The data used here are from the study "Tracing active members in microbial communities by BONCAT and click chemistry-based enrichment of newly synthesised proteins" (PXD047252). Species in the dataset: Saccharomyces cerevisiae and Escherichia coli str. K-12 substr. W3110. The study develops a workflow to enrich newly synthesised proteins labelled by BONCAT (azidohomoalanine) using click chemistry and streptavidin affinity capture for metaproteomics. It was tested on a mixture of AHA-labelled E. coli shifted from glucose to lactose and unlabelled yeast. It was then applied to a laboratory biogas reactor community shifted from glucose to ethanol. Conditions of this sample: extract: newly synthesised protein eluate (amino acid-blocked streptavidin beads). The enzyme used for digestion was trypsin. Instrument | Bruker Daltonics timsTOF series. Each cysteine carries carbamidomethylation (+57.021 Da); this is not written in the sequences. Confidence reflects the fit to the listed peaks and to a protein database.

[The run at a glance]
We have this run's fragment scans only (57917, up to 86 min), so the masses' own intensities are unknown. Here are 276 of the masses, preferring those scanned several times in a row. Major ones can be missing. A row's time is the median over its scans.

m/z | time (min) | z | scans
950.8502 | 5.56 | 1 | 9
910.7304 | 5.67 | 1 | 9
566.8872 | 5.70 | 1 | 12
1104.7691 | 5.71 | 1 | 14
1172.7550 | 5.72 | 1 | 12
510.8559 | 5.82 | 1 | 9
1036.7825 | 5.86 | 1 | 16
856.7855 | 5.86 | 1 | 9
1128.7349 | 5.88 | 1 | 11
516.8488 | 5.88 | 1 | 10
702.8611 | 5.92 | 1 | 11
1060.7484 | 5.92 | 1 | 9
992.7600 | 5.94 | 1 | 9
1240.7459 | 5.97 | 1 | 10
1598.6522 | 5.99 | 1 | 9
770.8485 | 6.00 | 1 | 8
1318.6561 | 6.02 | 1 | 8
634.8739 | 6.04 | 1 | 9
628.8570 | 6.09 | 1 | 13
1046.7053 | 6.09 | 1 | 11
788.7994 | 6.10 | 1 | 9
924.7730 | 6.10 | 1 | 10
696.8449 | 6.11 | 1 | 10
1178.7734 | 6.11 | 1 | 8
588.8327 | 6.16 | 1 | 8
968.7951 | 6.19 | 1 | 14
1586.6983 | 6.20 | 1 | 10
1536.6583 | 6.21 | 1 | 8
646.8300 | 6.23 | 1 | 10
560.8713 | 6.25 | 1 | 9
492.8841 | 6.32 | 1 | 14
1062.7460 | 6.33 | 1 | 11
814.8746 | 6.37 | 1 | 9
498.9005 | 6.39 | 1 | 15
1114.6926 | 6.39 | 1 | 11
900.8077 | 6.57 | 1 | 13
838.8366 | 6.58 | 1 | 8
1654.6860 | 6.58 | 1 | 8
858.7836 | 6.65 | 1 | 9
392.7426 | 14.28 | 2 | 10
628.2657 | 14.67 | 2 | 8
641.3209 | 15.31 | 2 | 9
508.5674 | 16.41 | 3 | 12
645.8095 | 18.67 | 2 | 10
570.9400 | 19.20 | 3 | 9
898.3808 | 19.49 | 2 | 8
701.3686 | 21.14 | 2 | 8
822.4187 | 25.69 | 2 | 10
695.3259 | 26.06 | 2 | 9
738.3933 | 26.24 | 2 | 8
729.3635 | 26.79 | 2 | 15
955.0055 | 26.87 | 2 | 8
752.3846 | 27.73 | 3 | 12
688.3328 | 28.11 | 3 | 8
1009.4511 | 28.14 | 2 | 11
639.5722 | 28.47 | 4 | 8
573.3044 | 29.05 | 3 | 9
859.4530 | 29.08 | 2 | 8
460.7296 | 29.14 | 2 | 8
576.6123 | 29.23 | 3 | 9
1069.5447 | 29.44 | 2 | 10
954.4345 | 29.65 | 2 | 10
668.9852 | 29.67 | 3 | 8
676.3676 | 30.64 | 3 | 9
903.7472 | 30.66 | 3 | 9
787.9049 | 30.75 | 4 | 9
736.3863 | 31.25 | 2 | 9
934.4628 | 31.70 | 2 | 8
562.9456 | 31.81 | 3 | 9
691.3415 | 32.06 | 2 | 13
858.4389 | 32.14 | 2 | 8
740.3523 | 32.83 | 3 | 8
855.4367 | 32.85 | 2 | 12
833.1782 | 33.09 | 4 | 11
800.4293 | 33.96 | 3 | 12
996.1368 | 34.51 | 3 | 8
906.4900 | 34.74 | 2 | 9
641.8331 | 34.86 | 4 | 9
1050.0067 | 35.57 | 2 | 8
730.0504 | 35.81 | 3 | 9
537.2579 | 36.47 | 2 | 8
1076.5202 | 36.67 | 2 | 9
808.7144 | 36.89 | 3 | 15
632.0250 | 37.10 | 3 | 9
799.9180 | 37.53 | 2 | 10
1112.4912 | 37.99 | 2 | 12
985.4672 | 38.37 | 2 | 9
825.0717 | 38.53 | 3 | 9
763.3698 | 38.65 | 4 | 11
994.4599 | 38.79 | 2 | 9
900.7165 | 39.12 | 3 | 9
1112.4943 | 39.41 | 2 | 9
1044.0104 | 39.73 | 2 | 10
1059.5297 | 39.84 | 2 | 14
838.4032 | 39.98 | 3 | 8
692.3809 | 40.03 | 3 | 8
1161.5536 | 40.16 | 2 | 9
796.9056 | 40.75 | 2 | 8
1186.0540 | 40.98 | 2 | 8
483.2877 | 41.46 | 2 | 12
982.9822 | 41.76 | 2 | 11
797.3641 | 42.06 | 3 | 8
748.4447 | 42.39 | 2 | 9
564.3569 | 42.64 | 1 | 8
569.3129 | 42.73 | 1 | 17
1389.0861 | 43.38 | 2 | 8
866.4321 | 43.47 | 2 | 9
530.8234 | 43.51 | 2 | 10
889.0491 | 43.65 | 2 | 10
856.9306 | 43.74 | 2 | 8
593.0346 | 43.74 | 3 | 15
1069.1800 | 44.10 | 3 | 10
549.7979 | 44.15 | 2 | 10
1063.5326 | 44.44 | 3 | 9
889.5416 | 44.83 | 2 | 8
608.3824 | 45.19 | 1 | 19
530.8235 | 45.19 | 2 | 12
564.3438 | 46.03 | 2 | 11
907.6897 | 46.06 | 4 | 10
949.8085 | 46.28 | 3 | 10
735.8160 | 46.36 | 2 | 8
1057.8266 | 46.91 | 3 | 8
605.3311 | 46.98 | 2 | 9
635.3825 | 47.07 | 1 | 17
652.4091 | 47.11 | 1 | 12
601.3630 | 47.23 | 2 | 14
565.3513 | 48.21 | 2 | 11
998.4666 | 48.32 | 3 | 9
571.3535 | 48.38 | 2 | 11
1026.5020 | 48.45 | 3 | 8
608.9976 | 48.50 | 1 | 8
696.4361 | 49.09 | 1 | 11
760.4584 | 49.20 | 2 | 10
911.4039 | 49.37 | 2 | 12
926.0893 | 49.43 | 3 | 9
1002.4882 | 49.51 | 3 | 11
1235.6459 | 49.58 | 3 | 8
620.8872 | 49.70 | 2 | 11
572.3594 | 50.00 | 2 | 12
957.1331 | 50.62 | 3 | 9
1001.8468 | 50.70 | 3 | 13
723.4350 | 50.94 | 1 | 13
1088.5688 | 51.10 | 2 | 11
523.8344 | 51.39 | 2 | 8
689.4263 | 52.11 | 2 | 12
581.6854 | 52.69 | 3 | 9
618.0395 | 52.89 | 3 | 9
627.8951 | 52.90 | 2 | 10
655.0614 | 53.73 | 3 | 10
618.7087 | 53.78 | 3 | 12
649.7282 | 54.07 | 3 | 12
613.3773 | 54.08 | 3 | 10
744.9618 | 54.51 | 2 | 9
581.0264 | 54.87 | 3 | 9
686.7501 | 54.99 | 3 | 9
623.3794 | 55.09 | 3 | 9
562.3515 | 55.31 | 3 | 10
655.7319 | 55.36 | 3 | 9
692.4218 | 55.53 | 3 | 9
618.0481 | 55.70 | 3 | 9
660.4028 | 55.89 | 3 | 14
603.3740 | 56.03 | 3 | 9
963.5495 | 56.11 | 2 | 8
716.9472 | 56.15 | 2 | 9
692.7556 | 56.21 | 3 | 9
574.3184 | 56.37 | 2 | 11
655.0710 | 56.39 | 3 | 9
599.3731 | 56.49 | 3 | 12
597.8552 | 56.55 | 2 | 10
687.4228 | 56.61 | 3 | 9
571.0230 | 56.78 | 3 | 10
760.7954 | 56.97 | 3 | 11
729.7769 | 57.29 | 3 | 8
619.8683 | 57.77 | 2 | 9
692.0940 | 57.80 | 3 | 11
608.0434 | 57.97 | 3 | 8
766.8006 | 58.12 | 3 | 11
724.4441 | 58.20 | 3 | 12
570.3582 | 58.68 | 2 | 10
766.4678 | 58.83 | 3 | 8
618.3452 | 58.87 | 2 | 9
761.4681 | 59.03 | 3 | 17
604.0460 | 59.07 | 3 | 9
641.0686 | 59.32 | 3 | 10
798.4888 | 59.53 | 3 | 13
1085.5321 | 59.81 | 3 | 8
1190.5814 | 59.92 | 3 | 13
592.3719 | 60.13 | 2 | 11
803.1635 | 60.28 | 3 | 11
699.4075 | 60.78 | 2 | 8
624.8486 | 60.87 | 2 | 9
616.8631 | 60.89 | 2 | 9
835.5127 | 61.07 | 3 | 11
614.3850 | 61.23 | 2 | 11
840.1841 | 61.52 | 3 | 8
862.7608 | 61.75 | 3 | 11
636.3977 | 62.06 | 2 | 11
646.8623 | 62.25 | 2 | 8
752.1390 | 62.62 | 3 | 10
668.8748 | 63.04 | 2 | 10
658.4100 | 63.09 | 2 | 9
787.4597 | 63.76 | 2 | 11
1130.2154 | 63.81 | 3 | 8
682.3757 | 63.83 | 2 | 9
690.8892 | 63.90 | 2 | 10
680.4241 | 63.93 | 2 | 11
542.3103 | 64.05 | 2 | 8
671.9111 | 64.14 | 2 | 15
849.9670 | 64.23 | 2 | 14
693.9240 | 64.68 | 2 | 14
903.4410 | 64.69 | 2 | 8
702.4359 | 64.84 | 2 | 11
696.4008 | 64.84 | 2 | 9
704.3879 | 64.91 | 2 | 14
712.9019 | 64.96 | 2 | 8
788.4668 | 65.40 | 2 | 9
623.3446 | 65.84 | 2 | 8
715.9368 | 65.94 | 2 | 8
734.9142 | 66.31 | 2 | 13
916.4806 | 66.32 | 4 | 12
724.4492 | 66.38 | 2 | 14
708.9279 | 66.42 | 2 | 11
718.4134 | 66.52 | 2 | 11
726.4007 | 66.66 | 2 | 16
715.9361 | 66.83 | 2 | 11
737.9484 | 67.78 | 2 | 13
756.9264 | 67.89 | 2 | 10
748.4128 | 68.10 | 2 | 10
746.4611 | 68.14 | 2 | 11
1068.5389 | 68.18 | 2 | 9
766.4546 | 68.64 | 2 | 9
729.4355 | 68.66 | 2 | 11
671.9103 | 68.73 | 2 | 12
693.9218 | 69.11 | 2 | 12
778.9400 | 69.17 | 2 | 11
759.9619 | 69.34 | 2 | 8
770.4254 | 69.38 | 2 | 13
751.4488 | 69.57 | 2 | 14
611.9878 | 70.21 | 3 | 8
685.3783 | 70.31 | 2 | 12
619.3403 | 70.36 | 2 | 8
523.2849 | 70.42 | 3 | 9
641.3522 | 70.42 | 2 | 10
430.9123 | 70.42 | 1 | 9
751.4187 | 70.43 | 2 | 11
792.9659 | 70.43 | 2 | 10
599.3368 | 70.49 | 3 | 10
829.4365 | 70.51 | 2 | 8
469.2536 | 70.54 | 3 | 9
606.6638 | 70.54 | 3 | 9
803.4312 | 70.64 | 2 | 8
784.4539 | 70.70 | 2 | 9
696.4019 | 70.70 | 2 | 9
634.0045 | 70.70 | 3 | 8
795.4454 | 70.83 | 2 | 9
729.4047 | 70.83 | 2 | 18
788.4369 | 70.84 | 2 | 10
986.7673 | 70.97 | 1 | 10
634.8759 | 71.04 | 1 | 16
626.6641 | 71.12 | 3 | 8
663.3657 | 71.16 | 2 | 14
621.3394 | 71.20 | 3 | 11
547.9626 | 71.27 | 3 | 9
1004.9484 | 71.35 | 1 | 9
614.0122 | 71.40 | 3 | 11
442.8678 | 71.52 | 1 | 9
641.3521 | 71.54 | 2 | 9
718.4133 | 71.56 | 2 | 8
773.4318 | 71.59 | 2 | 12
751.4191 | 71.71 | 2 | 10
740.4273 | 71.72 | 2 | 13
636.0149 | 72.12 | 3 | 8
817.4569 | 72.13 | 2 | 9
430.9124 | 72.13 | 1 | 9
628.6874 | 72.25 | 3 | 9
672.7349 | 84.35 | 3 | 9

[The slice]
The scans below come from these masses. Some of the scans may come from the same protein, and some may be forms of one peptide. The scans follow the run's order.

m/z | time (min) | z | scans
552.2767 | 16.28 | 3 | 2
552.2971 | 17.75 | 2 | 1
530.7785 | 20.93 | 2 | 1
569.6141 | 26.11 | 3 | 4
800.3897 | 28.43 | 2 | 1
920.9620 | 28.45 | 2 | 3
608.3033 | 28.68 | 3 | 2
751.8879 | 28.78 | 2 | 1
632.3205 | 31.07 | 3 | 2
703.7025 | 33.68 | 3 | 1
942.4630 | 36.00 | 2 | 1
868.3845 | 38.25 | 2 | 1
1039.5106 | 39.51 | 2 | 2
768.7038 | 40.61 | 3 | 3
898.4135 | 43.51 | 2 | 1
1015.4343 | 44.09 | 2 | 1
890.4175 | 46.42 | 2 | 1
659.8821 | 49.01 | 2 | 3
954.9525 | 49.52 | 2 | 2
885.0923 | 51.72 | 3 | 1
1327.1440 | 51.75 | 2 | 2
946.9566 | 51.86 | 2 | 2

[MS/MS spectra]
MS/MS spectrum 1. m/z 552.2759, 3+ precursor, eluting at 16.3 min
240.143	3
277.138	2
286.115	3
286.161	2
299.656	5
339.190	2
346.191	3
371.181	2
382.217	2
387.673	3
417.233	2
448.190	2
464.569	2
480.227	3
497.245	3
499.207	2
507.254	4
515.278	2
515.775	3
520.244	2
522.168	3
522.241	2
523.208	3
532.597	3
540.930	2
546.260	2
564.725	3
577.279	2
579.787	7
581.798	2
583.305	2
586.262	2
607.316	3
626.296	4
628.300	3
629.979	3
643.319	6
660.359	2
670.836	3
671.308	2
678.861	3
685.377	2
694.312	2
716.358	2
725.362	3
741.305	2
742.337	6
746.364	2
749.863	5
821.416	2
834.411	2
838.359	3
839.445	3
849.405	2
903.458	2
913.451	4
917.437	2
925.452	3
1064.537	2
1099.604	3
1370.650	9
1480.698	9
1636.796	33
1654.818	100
Peptide candidates: {"RQPDEVLDREAGNR": "almost certain"}
Source protein: Isochorismate synthase EntC (entC, P0AEJ3)
Ion assignments: 382.217 b3, 480.227 b4-NH3, 497.245 b4, 515.278 y9++, 515.775 y9++ iso1, 546.260 y5, 579.787 y10++, 626.296 b5, 628.300 y11-H2O++, 725.362 b6, 749.863 y13++, 821.416 b7-NH3, 913.451 y8-NH3, 1370.650 y12, 1480.698 b13, 1654.818 parent

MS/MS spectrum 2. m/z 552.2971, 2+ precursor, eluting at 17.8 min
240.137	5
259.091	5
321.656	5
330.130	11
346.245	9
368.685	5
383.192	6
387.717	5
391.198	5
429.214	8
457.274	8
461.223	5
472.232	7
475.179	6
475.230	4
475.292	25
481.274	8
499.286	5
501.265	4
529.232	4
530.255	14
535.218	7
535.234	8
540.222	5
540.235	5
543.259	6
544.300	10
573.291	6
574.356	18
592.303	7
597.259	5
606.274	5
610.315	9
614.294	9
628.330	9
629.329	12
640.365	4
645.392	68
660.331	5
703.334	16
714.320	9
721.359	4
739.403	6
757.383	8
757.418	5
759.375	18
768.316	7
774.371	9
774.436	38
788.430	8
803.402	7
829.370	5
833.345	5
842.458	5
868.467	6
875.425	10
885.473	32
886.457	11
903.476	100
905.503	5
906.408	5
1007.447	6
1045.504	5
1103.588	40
Peptide candidates: {"SIEEAVEKAK": "almost certain"}
Source protein: ATP synthase subunit beta (atpD, P0ABB6)
Ion assignments: 259.091 internal EE, 330.130 internal EEA, 346.245 y3, 387.717 y7++, 457.274 y4-H2O, 475.292 y4, 530.255 b5, 574.356 y5, 645.392 y6, 757.418 y7-NH3, 774.436 y7, 885.473 y8-H2O, 886.457 b8, 903.476 y8, 1103.588 parent

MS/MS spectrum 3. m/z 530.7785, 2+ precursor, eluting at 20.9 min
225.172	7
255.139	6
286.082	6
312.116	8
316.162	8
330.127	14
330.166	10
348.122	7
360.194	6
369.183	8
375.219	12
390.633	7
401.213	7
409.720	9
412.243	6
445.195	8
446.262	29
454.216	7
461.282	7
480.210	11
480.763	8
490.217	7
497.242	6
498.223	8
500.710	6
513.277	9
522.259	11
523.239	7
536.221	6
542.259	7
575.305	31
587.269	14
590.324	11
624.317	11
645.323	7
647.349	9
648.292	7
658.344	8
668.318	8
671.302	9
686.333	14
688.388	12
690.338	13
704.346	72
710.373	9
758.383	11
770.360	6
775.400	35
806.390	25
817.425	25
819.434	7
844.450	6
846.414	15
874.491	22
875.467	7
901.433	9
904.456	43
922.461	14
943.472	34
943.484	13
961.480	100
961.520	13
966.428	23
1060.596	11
Peptide candidates: {"VGSIEEAVEK": "almost certain"}
Source protein: ATP synthase subunit beta (atpD, P0ABB6)
Ion assignments: 312.116 internal EEA-H2O, 330.127 internal EEA, 330.166 internal SIE, 375.219 y3, 446.262 y4, 522.259 parent-NH3++, 575.305 y5, 668.318 b7-H2O, 686.333 b7, 704.346 y6, 817.425 y7, 904.456 y8, 943.472 y9-H2O, 961.480 y9

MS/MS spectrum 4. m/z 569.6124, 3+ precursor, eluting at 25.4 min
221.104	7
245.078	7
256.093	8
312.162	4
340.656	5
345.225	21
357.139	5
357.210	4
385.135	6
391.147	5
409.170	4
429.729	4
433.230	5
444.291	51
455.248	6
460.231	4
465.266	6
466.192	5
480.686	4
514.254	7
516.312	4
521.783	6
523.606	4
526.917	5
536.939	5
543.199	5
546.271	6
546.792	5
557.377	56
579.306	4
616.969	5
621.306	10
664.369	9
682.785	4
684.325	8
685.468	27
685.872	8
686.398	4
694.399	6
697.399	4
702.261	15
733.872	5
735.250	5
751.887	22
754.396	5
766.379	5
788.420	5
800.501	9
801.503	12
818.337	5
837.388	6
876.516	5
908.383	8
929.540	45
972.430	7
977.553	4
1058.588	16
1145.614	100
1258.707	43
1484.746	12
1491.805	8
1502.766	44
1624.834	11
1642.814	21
Peptide candidates: {"GM[+15.9949]DELSEEDKLVVAR": "almost certain"}
Source protein: ATP synthase subunit beta (atpD, P0ABB6)
Ion assignments: 245.078 internal DE, 256.093 b3-CH4SO, 345.225 y3, 357.210 internal DKL, 385.135 b4-CH4SO, 444.291 y4, 465.266 y8++, 557.377 y5, 685.468 y6, 685.872 y12-NH3++, 751.887 y13++, 800.501 y7, 929.540 y8, 1058.588 y9, 1145.614 y10, 1258.707 y11, 1484.746 y13-H2O, 1502.766 y13

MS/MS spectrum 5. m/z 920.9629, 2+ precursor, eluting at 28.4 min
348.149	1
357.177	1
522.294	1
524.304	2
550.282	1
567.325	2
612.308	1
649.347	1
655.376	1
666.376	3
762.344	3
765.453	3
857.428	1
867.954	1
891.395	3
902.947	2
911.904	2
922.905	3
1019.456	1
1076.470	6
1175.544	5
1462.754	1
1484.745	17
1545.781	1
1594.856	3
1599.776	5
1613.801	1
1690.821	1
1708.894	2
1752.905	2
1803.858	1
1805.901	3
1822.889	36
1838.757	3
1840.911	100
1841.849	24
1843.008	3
Peptide candidates: {"QLDPLVVGQEHYDTAR": "almost certain"}
Source protein: ATP synthase subunit beta (atpD, P0ABB6)
Ion assignments: 357.177 b3, 550.282 b5-NH3, 649.347 b6-NH3, 666.376 b6, 762.344 y6, 765.453 b7, 891.395 y7, 1019.456 y8, 1076.470 y9, 1175.544 y10, 1484.745 y13, 1599.776 y14, 1840.911 parent

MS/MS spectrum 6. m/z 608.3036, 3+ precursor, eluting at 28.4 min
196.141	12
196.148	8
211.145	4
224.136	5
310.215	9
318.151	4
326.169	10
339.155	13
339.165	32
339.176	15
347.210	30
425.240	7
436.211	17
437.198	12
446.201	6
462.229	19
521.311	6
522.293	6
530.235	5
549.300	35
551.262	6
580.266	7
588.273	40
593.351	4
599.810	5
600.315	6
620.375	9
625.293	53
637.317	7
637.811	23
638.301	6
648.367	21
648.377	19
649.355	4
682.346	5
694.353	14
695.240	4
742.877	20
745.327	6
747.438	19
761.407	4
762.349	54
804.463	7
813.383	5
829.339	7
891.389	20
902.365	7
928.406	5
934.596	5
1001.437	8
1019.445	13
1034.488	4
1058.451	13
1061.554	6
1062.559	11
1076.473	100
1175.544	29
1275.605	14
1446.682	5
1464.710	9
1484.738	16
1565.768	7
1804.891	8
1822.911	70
Compared with scan 5, this peptide measures about 18.02 Da lighter. Recurring here: scan 5's y6, y7, y8, y9, y10 and y13. Shifted by that mass: that scan's b6 to 648.367, b7 to 747.438.
Peptide candidates: {"QLD[-18.0106]PLVVGQEHYDTAR": "highly likely"}
Source protein: ATP synthase subunit beta (atpD, P0ABB6)
Ion assignments: 211.145 internal PL, 224.136 b2-H2O, 339.165 b3, 347.210 y3, 436.211 b4, 437.198 y7-H2O++, 446.201 y7++, 462.229 y4, 530.235 y9-NH3++, 549.300 b5, 588.273 y10++, 599.810 b11++, 600.315 b11++ iso1, 620.375 a6, 625.293 y5, 637.811 y11++, 648.367 b6, 694.353 y12++, 742.877 y13++, 745.327 y6-NH3, 747.438 b7, 762.349 y6, 804.463 b8, 891.389 y7, 1001.437 y8-H2O, 1019.445 y8, 1058.451 y9-H2O, 1061.554 b10, 1076.473 y9, 1175.544 y10, 1484.738 y13, 1822.911 parent

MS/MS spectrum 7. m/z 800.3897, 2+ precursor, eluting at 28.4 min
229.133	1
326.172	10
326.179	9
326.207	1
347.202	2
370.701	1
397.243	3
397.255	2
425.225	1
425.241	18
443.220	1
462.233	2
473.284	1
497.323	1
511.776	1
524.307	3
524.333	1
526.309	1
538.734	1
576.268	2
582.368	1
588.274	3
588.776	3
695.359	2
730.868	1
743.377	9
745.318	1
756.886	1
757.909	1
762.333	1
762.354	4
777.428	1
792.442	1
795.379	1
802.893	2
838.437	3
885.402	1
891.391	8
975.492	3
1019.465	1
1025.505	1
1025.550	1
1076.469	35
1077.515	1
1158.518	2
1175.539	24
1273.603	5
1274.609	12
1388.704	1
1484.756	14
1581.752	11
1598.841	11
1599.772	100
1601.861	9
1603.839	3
Against scan 5, this peptide measures about 241.15 Da lighter. Shared peaks include scan 5's y6, y7, y8, y9, y10 and y13. Shifted by that mass: that scan's b6 to 425.241 (b4 here), b7 to 524.307 (b5 here).
Peptide candidates: {"DPLVVGQEHYDTAR": "almost certain"}
Source protein: ATP synthase subunit beta (atpD, P0ABB6)
Ion assignments: 229.133 y2-NH3, 326.172 b3, 347.202 y3, 397.243 a4, 425.241 b4, 462.233 y4, 524.307 b5, 538.734 y9++, 588.274 y10++, 588.776 y10++ iso1, 745.318 y6-NH3, 762.354 y6, 838.437 b8, 891.391 y7, 975.492 b9, 1019.465 y8, 1076.469 y9, 1158.518 y10-NH3, 1175.539 y10, 1274.609 y11, 1484.756 y13, 1599.772 parent

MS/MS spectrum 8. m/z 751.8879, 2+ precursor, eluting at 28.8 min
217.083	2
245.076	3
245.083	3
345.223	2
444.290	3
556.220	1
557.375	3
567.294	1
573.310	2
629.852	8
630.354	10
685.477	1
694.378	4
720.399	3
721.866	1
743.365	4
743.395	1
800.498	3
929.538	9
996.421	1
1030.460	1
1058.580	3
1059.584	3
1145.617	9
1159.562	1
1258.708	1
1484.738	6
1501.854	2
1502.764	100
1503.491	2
Compared with scan 4, the neutral mass is about 204.05 Da lighter. The peaks in common include that scan's y4, y5, y6, y7, y8, y9, y10 and y11.
Peptide candidates: {"DELSEEDKLVVAR": "almost certain"}
Source protein: ATP synthase subunit beta (atpD, P0ABB6)
Ion assignments: 217.083 a2, 245.076 b2, 345.223 y3, 444.290 y4, 556.220 b5-H2O, 557.375 y5, 573.310 y10++, 629.852 y11++, 630.354 y11++ iso1, 685.477 y6, 694.378 y12++, 743.365 parent-NH3++, 800.498 y7, 929.538 y8, 1058.580 y9, 1059.584 y9 iso1, 1145.617 y10, 1258.708 y11, 1502.764 parent

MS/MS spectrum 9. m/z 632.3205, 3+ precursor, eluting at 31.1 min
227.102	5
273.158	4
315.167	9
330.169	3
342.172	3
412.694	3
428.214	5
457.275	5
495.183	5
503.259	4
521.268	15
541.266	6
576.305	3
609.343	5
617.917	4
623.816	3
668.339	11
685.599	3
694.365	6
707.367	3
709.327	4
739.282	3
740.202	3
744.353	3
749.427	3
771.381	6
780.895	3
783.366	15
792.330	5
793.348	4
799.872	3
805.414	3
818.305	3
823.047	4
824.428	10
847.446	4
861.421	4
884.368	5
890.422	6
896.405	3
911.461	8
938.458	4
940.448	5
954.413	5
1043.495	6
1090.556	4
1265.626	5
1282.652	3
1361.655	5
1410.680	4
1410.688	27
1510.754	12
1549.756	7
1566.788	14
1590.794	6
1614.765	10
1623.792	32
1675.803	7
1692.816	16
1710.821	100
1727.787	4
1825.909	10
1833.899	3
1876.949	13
Peptide candidates: {"ALSGGVGAEELKDFPGYGK": "almost certain"}
Source protein: Dye-decolorizing peroxidase YfeX (yfeX, Q8XBI9)
Ion assignments: 315.167 internal LSGG, 521.268 y5, 668.339 y6, 783.366 y7, 911.461 y8, 1265.626 y11-NH3, 1282.652 y11, 1410.688 y13, 1510.754 b16-H2O, 1549.756 y15-NH3, 1566.788 y15, 1623.792 y16, 1692.816 y17-H2O, 1710.821 y17

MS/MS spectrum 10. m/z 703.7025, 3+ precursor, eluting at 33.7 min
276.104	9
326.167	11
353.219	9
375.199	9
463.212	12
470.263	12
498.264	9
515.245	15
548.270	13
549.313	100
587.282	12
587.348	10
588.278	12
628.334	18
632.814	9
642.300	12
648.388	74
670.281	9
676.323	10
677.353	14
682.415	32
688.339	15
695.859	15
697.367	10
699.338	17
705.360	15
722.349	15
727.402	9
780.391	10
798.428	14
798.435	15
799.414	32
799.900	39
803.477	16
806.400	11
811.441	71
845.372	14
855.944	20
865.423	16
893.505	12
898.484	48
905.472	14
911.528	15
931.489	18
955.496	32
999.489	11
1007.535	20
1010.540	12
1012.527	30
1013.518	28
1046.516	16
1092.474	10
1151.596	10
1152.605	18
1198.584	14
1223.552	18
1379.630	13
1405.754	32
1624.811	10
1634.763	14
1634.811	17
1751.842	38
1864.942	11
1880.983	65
Peptide candidates: {"EVAVIKDGVDAGGSYVFVQR": "almost certain"}
Source protein: Dye-decolorizing peroxidase YfeX (yfeX, Q8XBI9)
Ion assignments: 549.313 y4, 648.388 y5, 722.349 b15-H2O++, 799.414 y15++, 811.441 y6, 855.944 y16++, 893.505 b9-H2O, 898.484 y7, 905.472 y17++, 911.528 b9, 955.496 y8, 1012.527 y9, 1198.584 y11, 1880.983 y18

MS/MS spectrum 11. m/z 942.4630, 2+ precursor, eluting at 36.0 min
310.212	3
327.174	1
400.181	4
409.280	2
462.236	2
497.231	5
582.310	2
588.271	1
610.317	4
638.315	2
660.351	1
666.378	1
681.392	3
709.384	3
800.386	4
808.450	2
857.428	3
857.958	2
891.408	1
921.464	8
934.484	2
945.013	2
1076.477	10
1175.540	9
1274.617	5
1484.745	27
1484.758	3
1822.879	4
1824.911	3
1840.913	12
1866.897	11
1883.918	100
Relative to scan 5, the neutral mass is about 43.00 Da heavier. Shared peaks include that scan's y7, y9, y10 and y13. Moved by the same mass: scan 5's b3 to 400.181, b6 to 709.384, b7 to 808.450.
Peptide candidates: {"[+43.0058]-QLDPLVVGQEHYDTAR": "highly likely"}
Source protein: ATP synthase subunit beta (atpD, P0ABB6)
Ion assignments: 310.212 internal PLV, 400.181 b3, 409.280 internal PLVV, 462.236 y4, 497.231 b4, 588.271 y10++, 610.317 b5, 681.392 a6, 709.384 b6, 800.386 y14++, 808.450 b7, 891.408 y7, 1076.477 y9, 1175.540 y10, 1274.617 y11, 1484.745 y13, 1883.918 parent

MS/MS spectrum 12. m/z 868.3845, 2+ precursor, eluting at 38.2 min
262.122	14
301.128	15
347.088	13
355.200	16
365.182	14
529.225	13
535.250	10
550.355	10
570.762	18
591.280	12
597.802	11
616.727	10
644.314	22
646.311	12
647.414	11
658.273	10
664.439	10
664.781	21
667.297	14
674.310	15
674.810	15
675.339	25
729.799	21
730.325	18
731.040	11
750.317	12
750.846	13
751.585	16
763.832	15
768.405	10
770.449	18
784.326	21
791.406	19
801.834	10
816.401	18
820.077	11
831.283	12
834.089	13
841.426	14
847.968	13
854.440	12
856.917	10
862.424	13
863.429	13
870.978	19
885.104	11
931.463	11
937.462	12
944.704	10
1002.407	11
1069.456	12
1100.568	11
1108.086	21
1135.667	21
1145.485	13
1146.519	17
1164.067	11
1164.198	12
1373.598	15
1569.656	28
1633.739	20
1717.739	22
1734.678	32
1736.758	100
Peptide candidates: {"GIMEGEYDHLPEQAF": "about even"}
Source protein: ATP synthase subunit beta (atpD, P0ABB6), if the peptide is right
Ion assignments: 365.182 y3, 591.280 y5, 750.317 b13++, 841.426 y7, 1145.485 b10

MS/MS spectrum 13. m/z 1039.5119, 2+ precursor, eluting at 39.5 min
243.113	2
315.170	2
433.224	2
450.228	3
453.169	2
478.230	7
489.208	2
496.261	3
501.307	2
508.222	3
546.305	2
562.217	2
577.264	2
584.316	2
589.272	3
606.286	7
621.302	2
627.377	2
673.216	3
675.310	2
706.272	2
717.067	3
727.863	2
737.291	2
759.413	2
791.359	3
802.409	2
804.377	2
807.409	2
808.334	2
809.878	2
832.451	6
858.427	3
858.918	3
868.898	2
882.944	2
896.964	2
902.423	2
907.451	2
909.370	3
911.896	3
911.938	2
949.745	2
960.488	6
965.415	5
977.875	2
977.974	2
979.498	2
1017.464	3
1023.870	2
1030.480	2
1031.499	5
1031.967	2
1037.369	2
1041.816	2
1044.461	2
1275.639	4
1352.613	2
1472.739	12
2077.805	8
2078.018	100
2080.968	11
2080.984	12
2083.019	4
Peptide candidates: {"SAVGYQPTLAEEMGVLQER": "about even"}
Source protein: ATP synthase subunit beta (atpD, P0ABB6), if the peptide is right
Ion assignments: 315.170 b4, 478.230 b5, 589.272 b6-NH3, 606.286 b6, 727.863 y13-H2O++, 804.377 b8, 832.451 y7, 902.423 y16-NH3++, 960.488 y17++, 1472.739 y13, 2078.018 parent

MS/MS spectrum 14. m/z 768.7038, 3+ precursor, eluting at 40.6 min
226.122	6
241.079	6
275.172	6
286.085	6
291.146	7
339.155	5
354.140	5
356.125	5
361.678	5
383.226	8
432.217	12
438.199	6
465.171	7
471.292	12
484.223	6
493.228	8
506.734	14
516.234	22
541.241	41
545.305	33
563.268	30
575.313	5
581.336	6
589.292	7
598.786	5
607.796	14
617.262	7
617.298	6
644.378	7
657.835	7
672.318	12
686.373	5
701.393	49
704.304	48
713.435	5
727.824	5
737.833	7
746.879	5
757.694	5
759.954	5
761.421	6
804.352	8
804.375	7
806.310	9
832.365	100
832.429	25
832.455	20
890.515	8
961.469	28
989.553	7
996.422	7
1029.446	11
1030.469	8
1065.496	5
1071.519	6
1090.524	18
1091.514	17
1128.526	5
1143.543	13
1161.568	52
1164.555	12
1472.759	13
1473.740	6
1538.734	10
Peptide candidates: {"M[+15.9949]PS[-18.0106]AVGYQPTLAEEMGVLQER": "more likely than not"}
Source protein: ATP synthase subunit beta (atpD, P0ABB6), if the peptide is right
Ion assignments: 383.226 internal PTLA, 432.217 y3, 484.223 b5, 541.241 b6, 545.305 y4, 644.378 y5, 701.393 y6, 704.304 b7, 804.375 a8, 832.365 b8, 832.429 y7, 961.469 y8, 1030.469 b10, 1090.524 y9, 1143.543 b11, 1161.568 y10, 1472.759 y13

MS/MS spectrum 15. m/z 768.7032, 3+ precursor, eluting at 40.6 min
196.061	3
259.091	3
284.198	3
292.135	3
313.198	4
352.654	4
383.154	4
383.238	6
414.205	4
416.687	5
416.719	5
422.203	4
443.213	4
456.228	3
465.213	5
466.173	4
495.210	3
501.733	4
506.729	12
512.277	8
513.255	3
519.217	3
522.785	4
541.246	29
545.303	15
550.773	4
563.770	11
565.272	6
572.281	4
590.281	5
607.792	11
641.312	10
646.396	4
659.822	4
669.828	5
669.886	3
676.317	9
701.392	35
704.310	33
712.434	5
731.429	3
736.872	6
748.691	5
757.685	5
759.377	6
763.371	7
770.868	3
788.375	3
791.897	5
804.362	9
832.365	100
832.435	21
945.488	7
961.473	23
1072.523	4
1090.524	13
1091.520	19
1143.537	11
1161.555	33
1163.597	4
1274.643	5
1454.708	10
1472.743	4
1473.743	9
Peptide candidates: {"M[+15.9949]PS[-18.0106]AVGYQPTLAEEMGVLQER": "more likely than not"}
Source protein: ATP synthase subunit beta (atpD, P0ABB6), if the peptide is right
Ion assignments: 259.091 internal EE, 414.205 y3-H2O, 416.719 y7++, 443.213 internal LAEE, 541.246 b6, 545.303 y4, 572.281 y10-H2O++, 641.312 internal PTLAEE, 701.392 y6, 704.310 b7, 736.872 y13++, 791.897 y14-H2O++, 832.365 b8, 832.435 y7, 961.473 y8, 1072.523 y9-H2O, 1090.524 y9, 1143.537 b11, 1161.555 y10, 1274.643 y11, 1454.708 y13-H2O, 1472.743 y13

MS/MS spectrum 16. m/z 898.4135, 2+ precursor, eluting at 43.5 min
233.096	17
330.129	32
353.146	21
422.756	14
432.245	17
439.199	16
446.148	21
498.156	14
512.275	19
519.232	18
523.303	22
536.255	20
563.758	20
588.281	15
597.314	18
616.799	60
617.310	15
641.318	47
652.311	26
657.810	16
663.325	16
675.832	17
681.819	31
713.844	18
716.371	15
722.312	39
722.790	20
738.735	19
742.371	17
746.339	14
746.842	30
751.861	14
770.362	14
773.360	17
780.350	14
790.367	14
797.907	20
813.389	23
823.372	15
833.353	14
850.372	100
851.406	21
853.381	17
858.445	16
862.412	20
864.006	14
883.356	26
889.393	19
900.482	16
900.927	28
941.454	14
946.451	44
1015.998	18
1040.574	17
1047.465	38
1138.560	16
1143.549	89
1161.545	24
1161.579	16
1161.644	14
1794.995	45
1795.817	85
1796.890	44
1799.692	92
Peptide candidates: {"M[+15.9949]PSAVGYQPTLAEEMGV": "about even"}
Source protein: ATP synthase subunit beta (atpD, P0ABB6), if the peptide is right
Ion assignments: 722.312 b7, 833.353 b8-NH3, 850.372 b8, 889.393 parent-H2O++, 946.451 y9, 1143.549 b11-H2O, 1161.545 b11, 1795.817 parent

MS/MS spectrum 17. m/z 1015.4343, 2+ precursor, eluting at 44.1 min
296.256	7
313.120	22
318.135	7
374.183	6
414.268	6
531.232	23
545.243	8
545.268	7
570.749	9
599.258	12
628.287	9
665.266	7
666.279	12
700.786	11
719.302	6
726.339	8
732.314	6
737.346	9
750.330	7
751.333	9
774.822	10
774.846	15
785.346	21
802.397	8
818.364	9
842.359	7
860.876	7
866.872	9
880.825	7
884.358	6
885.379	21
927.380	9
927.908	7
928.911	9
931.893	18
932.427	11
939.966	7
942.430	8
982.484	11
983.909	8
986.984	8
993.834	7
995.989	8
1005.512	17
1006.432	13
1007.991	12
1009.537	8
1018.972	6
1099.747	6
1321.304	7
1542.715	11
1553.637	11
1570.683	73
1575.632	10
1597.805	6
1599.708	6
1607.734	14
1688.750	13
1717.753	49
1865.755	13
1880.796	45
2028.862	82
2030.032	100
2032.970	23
Peptide candidates: {"GIMEGEYDHLPEQAFYM": "about even"}
Source protein: ATP synthase subunit beta (atpD, P0ABB6), if the peptide is right
Ion assignments: 313.120 y2, 531.232 y4, 599.258 b6-H2O, 750.330 b13++, 885.379 y7, 931.893 b16-H2O++, 1006.432 parent-H2O++, 1553.637 b14-NH3, 1570.683 b14, 1599.708 y13, 1717.753 b15, 1880.796 b16

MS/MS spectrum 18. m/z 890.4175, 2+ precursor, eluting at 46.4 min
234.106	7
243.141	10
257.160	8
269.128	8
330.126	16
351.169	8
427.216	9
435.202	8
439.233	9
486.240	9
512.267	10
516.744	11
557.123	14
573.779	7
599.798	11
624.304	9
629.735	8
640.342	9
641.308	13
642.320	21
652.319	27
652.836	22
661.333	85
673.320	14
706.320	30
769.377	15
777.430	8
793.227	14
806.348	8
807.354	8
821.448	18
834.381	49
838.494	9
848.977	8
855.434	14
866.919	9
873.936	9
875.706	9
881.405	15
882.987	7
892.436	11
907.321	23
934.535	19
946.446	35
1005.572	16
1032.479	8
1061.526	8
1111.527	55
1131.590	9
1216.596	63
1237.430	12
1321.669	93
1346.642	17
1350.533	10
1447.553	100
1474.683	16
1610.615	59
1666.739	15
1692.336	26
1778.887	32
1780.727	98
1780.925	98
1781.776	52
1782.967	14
Peptide candidates: {"MPSAVGYQPTLAEEMGV": "highly likely"}
Source protein: ATP synthase subunit beta (atpD, P0ABB6)
Ion assignments: 486.240 b5, 706.320 b7, 834.381 b8, 881.405 parent-H2O++, 946.446 y9, 1032.479 b10, 1216.596 b12, 1474.683 b14

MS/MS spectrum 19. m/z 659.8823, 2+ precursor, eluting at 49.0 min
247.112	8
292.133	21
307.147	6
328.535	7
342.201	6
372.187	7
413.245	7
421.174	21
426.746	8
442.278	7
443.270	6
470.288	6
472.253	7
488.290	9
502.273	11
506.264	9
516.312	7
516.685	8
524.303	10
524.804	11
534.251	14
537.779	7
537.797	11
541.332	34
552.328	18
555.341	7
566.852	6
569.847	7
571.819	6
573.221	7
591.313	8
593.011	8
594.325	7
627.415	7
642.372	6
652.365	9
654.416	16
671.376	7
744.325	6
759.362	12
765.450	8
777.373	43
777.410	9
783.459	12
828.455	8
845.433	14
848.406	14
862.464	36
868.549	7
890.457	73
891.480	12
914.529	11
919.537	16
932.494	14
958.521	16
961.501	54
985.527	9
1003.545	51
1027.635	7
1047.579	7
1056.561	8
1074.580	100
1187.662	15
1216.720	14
Peptide candidates: {"YQELKDIIAIL": "almost certain"}
Source protein: ATP synthase subunit beta (atpD, P0ABB6)
Ion assignments: 292.133 b2, 342.201 internal DII, 421.174 b3, 502.273 b8++, 534.251 b4, 537.797 b9++, 569.847 y10-NH3++, 594.325 b10++, 759.362 b6-H2O, 777.373 b6, 862.464 a7, 890.457 b7, 985.527 b8-H2O, 1003.545 b8, 1027.635 y9, 1056.561 b9-H2O, 1074.580 b9, 1187.662 b10

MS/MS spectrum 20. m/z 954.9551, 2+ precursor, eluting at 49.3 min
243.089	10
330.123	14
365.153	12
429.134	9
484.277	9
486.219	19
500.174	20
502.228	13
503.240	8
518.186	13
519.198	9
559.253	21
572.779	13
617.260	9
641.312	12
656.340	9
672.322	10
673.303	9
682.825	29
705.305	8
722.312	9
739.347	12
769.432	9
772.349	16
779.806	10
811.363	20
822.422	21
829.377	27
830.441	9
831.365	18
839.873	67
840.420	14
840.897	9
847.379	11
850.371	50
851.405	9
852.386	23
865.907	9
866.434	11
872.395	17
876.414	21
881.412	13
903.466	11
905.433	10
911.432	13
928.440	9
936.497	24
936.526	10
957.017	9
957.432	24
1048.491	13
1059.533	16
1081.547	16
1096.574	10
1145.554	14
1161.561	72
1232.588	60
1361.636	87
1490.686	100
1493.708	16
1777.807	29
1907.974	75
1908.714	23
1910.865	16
Peptide candidates: {"M[+15.9949]PSAVGYQPTLAEEMGVL": "highly likely", "PM[+15.9949]SAVGYQPTLAEEMGVL": "less likely"}
The peaks leave doubt about the order of one residue pair.
Source protein: ATP synthase subunit beta (atpD, P0ABB6)
Ion assignments, assuming the first: 502.228 b5, 559.253 b6, 641.312 internal PTLAEE, 722.312 b7, 850.371 b8, 1048.491 b10, 1059.533 y10, 1161.561 b11, 1232.588 b12, 1361.636 b13, 1490.686 b14, 1777.807 b17

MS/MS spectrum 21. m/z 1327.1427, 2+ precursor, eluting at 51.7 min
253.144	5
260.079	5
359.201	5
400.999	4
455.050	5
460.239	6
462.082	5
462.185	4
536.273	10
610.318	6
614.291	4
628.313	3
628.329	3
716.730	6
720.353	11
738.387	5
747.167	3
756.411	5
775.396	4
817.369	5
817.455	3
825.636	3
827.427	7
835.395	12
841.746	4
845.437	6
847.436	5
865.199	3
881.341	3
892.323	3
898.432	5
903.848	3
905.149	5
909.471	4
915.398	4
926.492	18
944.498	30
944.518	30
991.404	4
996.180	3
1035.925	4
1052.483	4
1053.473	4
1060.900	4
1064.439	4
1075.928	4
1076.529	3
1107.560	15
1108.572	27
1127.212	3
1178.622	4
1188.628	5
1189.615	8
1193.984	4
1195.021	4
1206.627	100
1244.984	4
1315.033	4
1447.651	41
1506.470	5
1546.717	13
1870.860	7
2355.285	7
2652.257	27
Peptide candidates: {"TGSITSVQAVYVPADDLTDPSPATTF": "highly likely"}
Source protein: ATP synthase subunit beta (atpD, P0ABB6)
Ion assignments: 460.239 b5, 536.273 y5, 628.329 b7-H2O, 720.353 y7, 817.369 y8-H2O, 827.427 b9-H2O, 835.395 y8, 845.437 b9, 926.492 b10-H2O, 944.498 b10, 1107.560 b11, 1188.628 b12-H2O, 1189.615 b12-NH3, 1206.627 b12, 1447.651 y14, 1546.717 y15

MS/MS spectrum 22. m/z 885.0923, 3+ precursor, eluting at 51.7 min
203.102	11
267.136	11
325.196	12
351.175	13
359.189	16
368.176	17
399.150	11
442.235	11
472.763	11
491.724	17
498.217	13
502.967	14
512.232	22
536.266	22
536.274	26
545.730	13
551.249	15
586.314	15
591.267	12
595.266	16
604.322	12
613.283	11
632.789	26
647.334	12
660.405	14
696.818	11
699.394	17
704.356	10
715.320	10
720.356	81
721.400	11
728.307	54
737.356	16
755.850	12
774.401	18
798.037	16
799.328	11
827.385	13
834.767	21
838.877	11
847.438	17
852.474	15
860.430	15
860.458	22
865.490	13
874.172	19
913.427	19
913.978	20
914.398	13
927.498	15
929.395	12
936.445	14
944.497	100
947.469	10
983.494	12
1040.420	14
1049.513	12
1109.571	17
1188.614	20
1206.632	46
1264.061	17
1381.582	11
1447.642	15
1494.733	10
The same neutral mass as scan 21, at another charge and at about the same time. The peaks in common include that scan's b10, b12, y5, y7 and y14.
Peptide candidates: {"TGSITSVQAVYVPADDLTDPSPATTF": "highly likely"}
Source protein: ATP synthase subunit beta (atpD, P0ABB6)
Ion assignments: 267.136 y2, 359.189 b4, 368.176 y3, 399.150 internal PADD, 442.235 b5-H2O, 512.232 internal PADDL, 536.274 y5, 613.283 internal PADDLT, 720.356 y7, 774.401 b8, 936.445 y9, 944.497 b10, 1049.513 y10, 1188.614 b12-H2O, 1206.632 b12, 1447.642 y14

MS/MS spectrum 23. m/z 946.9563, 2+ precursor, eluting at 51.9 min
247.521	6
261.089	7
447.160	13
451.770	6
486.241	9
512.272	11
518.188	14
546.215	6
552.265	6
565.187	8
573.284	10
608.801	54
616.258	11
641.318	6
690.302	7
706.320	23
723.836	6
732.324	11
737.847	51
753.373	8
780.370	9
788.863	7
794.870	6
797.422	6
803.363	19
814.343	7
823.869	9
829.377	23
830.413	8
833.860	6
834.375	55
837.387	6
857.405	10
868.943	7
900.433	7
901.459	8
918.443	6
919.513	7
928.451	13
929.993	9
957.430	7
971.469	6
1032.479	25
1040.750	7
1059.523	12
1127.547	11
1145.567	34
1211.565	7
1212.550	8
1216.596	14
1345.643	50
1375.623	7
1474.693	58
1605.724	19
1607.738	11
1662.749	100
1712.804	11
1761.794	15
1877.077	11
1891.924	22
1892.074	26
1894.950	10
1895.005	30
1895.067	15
Relative to scan 20, the neutral mass is about 16.00 Da lighter. Recurring here: scan 20's y10. Shifted by that mass: scan 20's b5 to 486.241, b7 to 706.320, b8 to 834.375, b10 to 1032.479, b11 to 1145.567.
Peptide candidates: {"MPSAVGYQPTLAEEMGVL": "about even", "PMSAVGYQPTLAEEMGVL": "about even"}
The peaks leave doubt about the order of one residue pair.
Source protein: ATP synthase subunit beta (atpD, P0ABB6), if the peptide is right
Ion assignments, assuming the first: 261.089 internal EM, 486.241 b5, 512.272 internal PTLAE, 706.320 b7, 834.375 b8, 1032.479 b10, 1059.523 y10, 1127.547 b11-H2O, 1145.567 b11, 1216.596 b12, 1345.643 b13, 1474.693 b14, 1605.724 b15, 1662.749 b16, 1761.794 b17

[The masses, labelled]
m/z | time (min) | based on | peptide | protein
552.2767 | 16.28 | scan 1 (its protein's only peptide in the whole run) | RQPDEVLDREAGNR | entC (rests on one peptide)
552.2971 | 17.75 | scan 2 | SIEEAVEKAK | atpD
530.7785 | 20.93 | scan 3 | VGSIEEAVEK | atpD
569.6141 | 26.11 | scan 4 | GM[+15.9949]DELSEEDKLVVAR | atpD
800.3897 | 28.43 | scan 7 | DPLVVGQEHYDTAR | atpD
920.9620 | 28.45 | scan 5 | QLDPLVVGQEHYDTAR | atpD
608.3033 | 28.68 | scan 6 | QLD[-18.0106]PLVVGQEHYDTAR | atpD
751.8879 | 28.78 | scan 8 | DELSEEDKLVVAR | atpD
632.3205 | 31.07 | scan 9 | ALSGGVGAEELKDFPGYGK | yfeX
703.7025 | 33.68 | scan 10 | EVAVIKDGVDAGGSYVFVQR | yfeX
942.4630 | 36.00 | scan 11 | [+43.0058]-QLDPLVVGQEHYDTAR | atpD
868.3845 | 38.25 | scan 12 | GIMEGEYDHLPEQAF (uncertain) | atpD, if the peptide is right
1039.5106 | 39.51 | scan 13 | SAVGYQPTLAEEMGVLQER (only a guess) | atpD, if the peptide is right
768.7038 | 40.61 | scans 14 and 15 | M[+15.9949]PS[-18.0106]AVGYQPTLAEEMGVLQER (uncertain) | atpD, if the peptide is right
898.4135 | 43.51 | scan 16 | M[+15.9949]PSAVGYQPTLAEEMGV (uncertain) | atpD, if the peptide is right
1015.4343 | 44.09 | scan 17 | GIMEGEYDHLPEQAFYM (uncertain) | atpD, if the peptide is right
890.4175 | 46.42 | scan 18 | MPSAVGYQPTLAEEMGV | atpD
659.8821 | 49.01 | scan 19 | YQELKDIIAIL | atpD
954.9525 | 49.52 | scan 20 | M[+15.9949]PSAVGYQPTLAEEMGVL | atpD
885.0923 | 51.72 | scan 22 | TGSITSVQAVYVPADDLTDPSPATTF | atpD
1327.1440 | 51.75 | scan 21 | TGSITSVQAVYVPADDLTDPSPATTF | atpD
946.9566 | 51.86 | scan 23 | MPSAVGYQPTLAEEMGVL (uncertain) | atpD, if the peptide is right

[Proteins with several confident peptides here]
- Scans 2, 3, 4, 5, 6, 7, 8, 11, 18, 19, 20, 21 and 22: 10 peptides of ATP synthase subunit beta (atpD, P0ABB6). These scans cover residues 262-279, 288-313, 344-359, 368-393 and 447-458 of its 460 residues. Scans 12, 13, 14, 15, 16, 17 and 23 may belong here too.
- Scans 9 and 10: 2 peptides of Dye-decolorizing peroxidase YfeX (yfeX, Q8XBI9). These scans cover residues 66-84 and 156-175 of its 299 residues.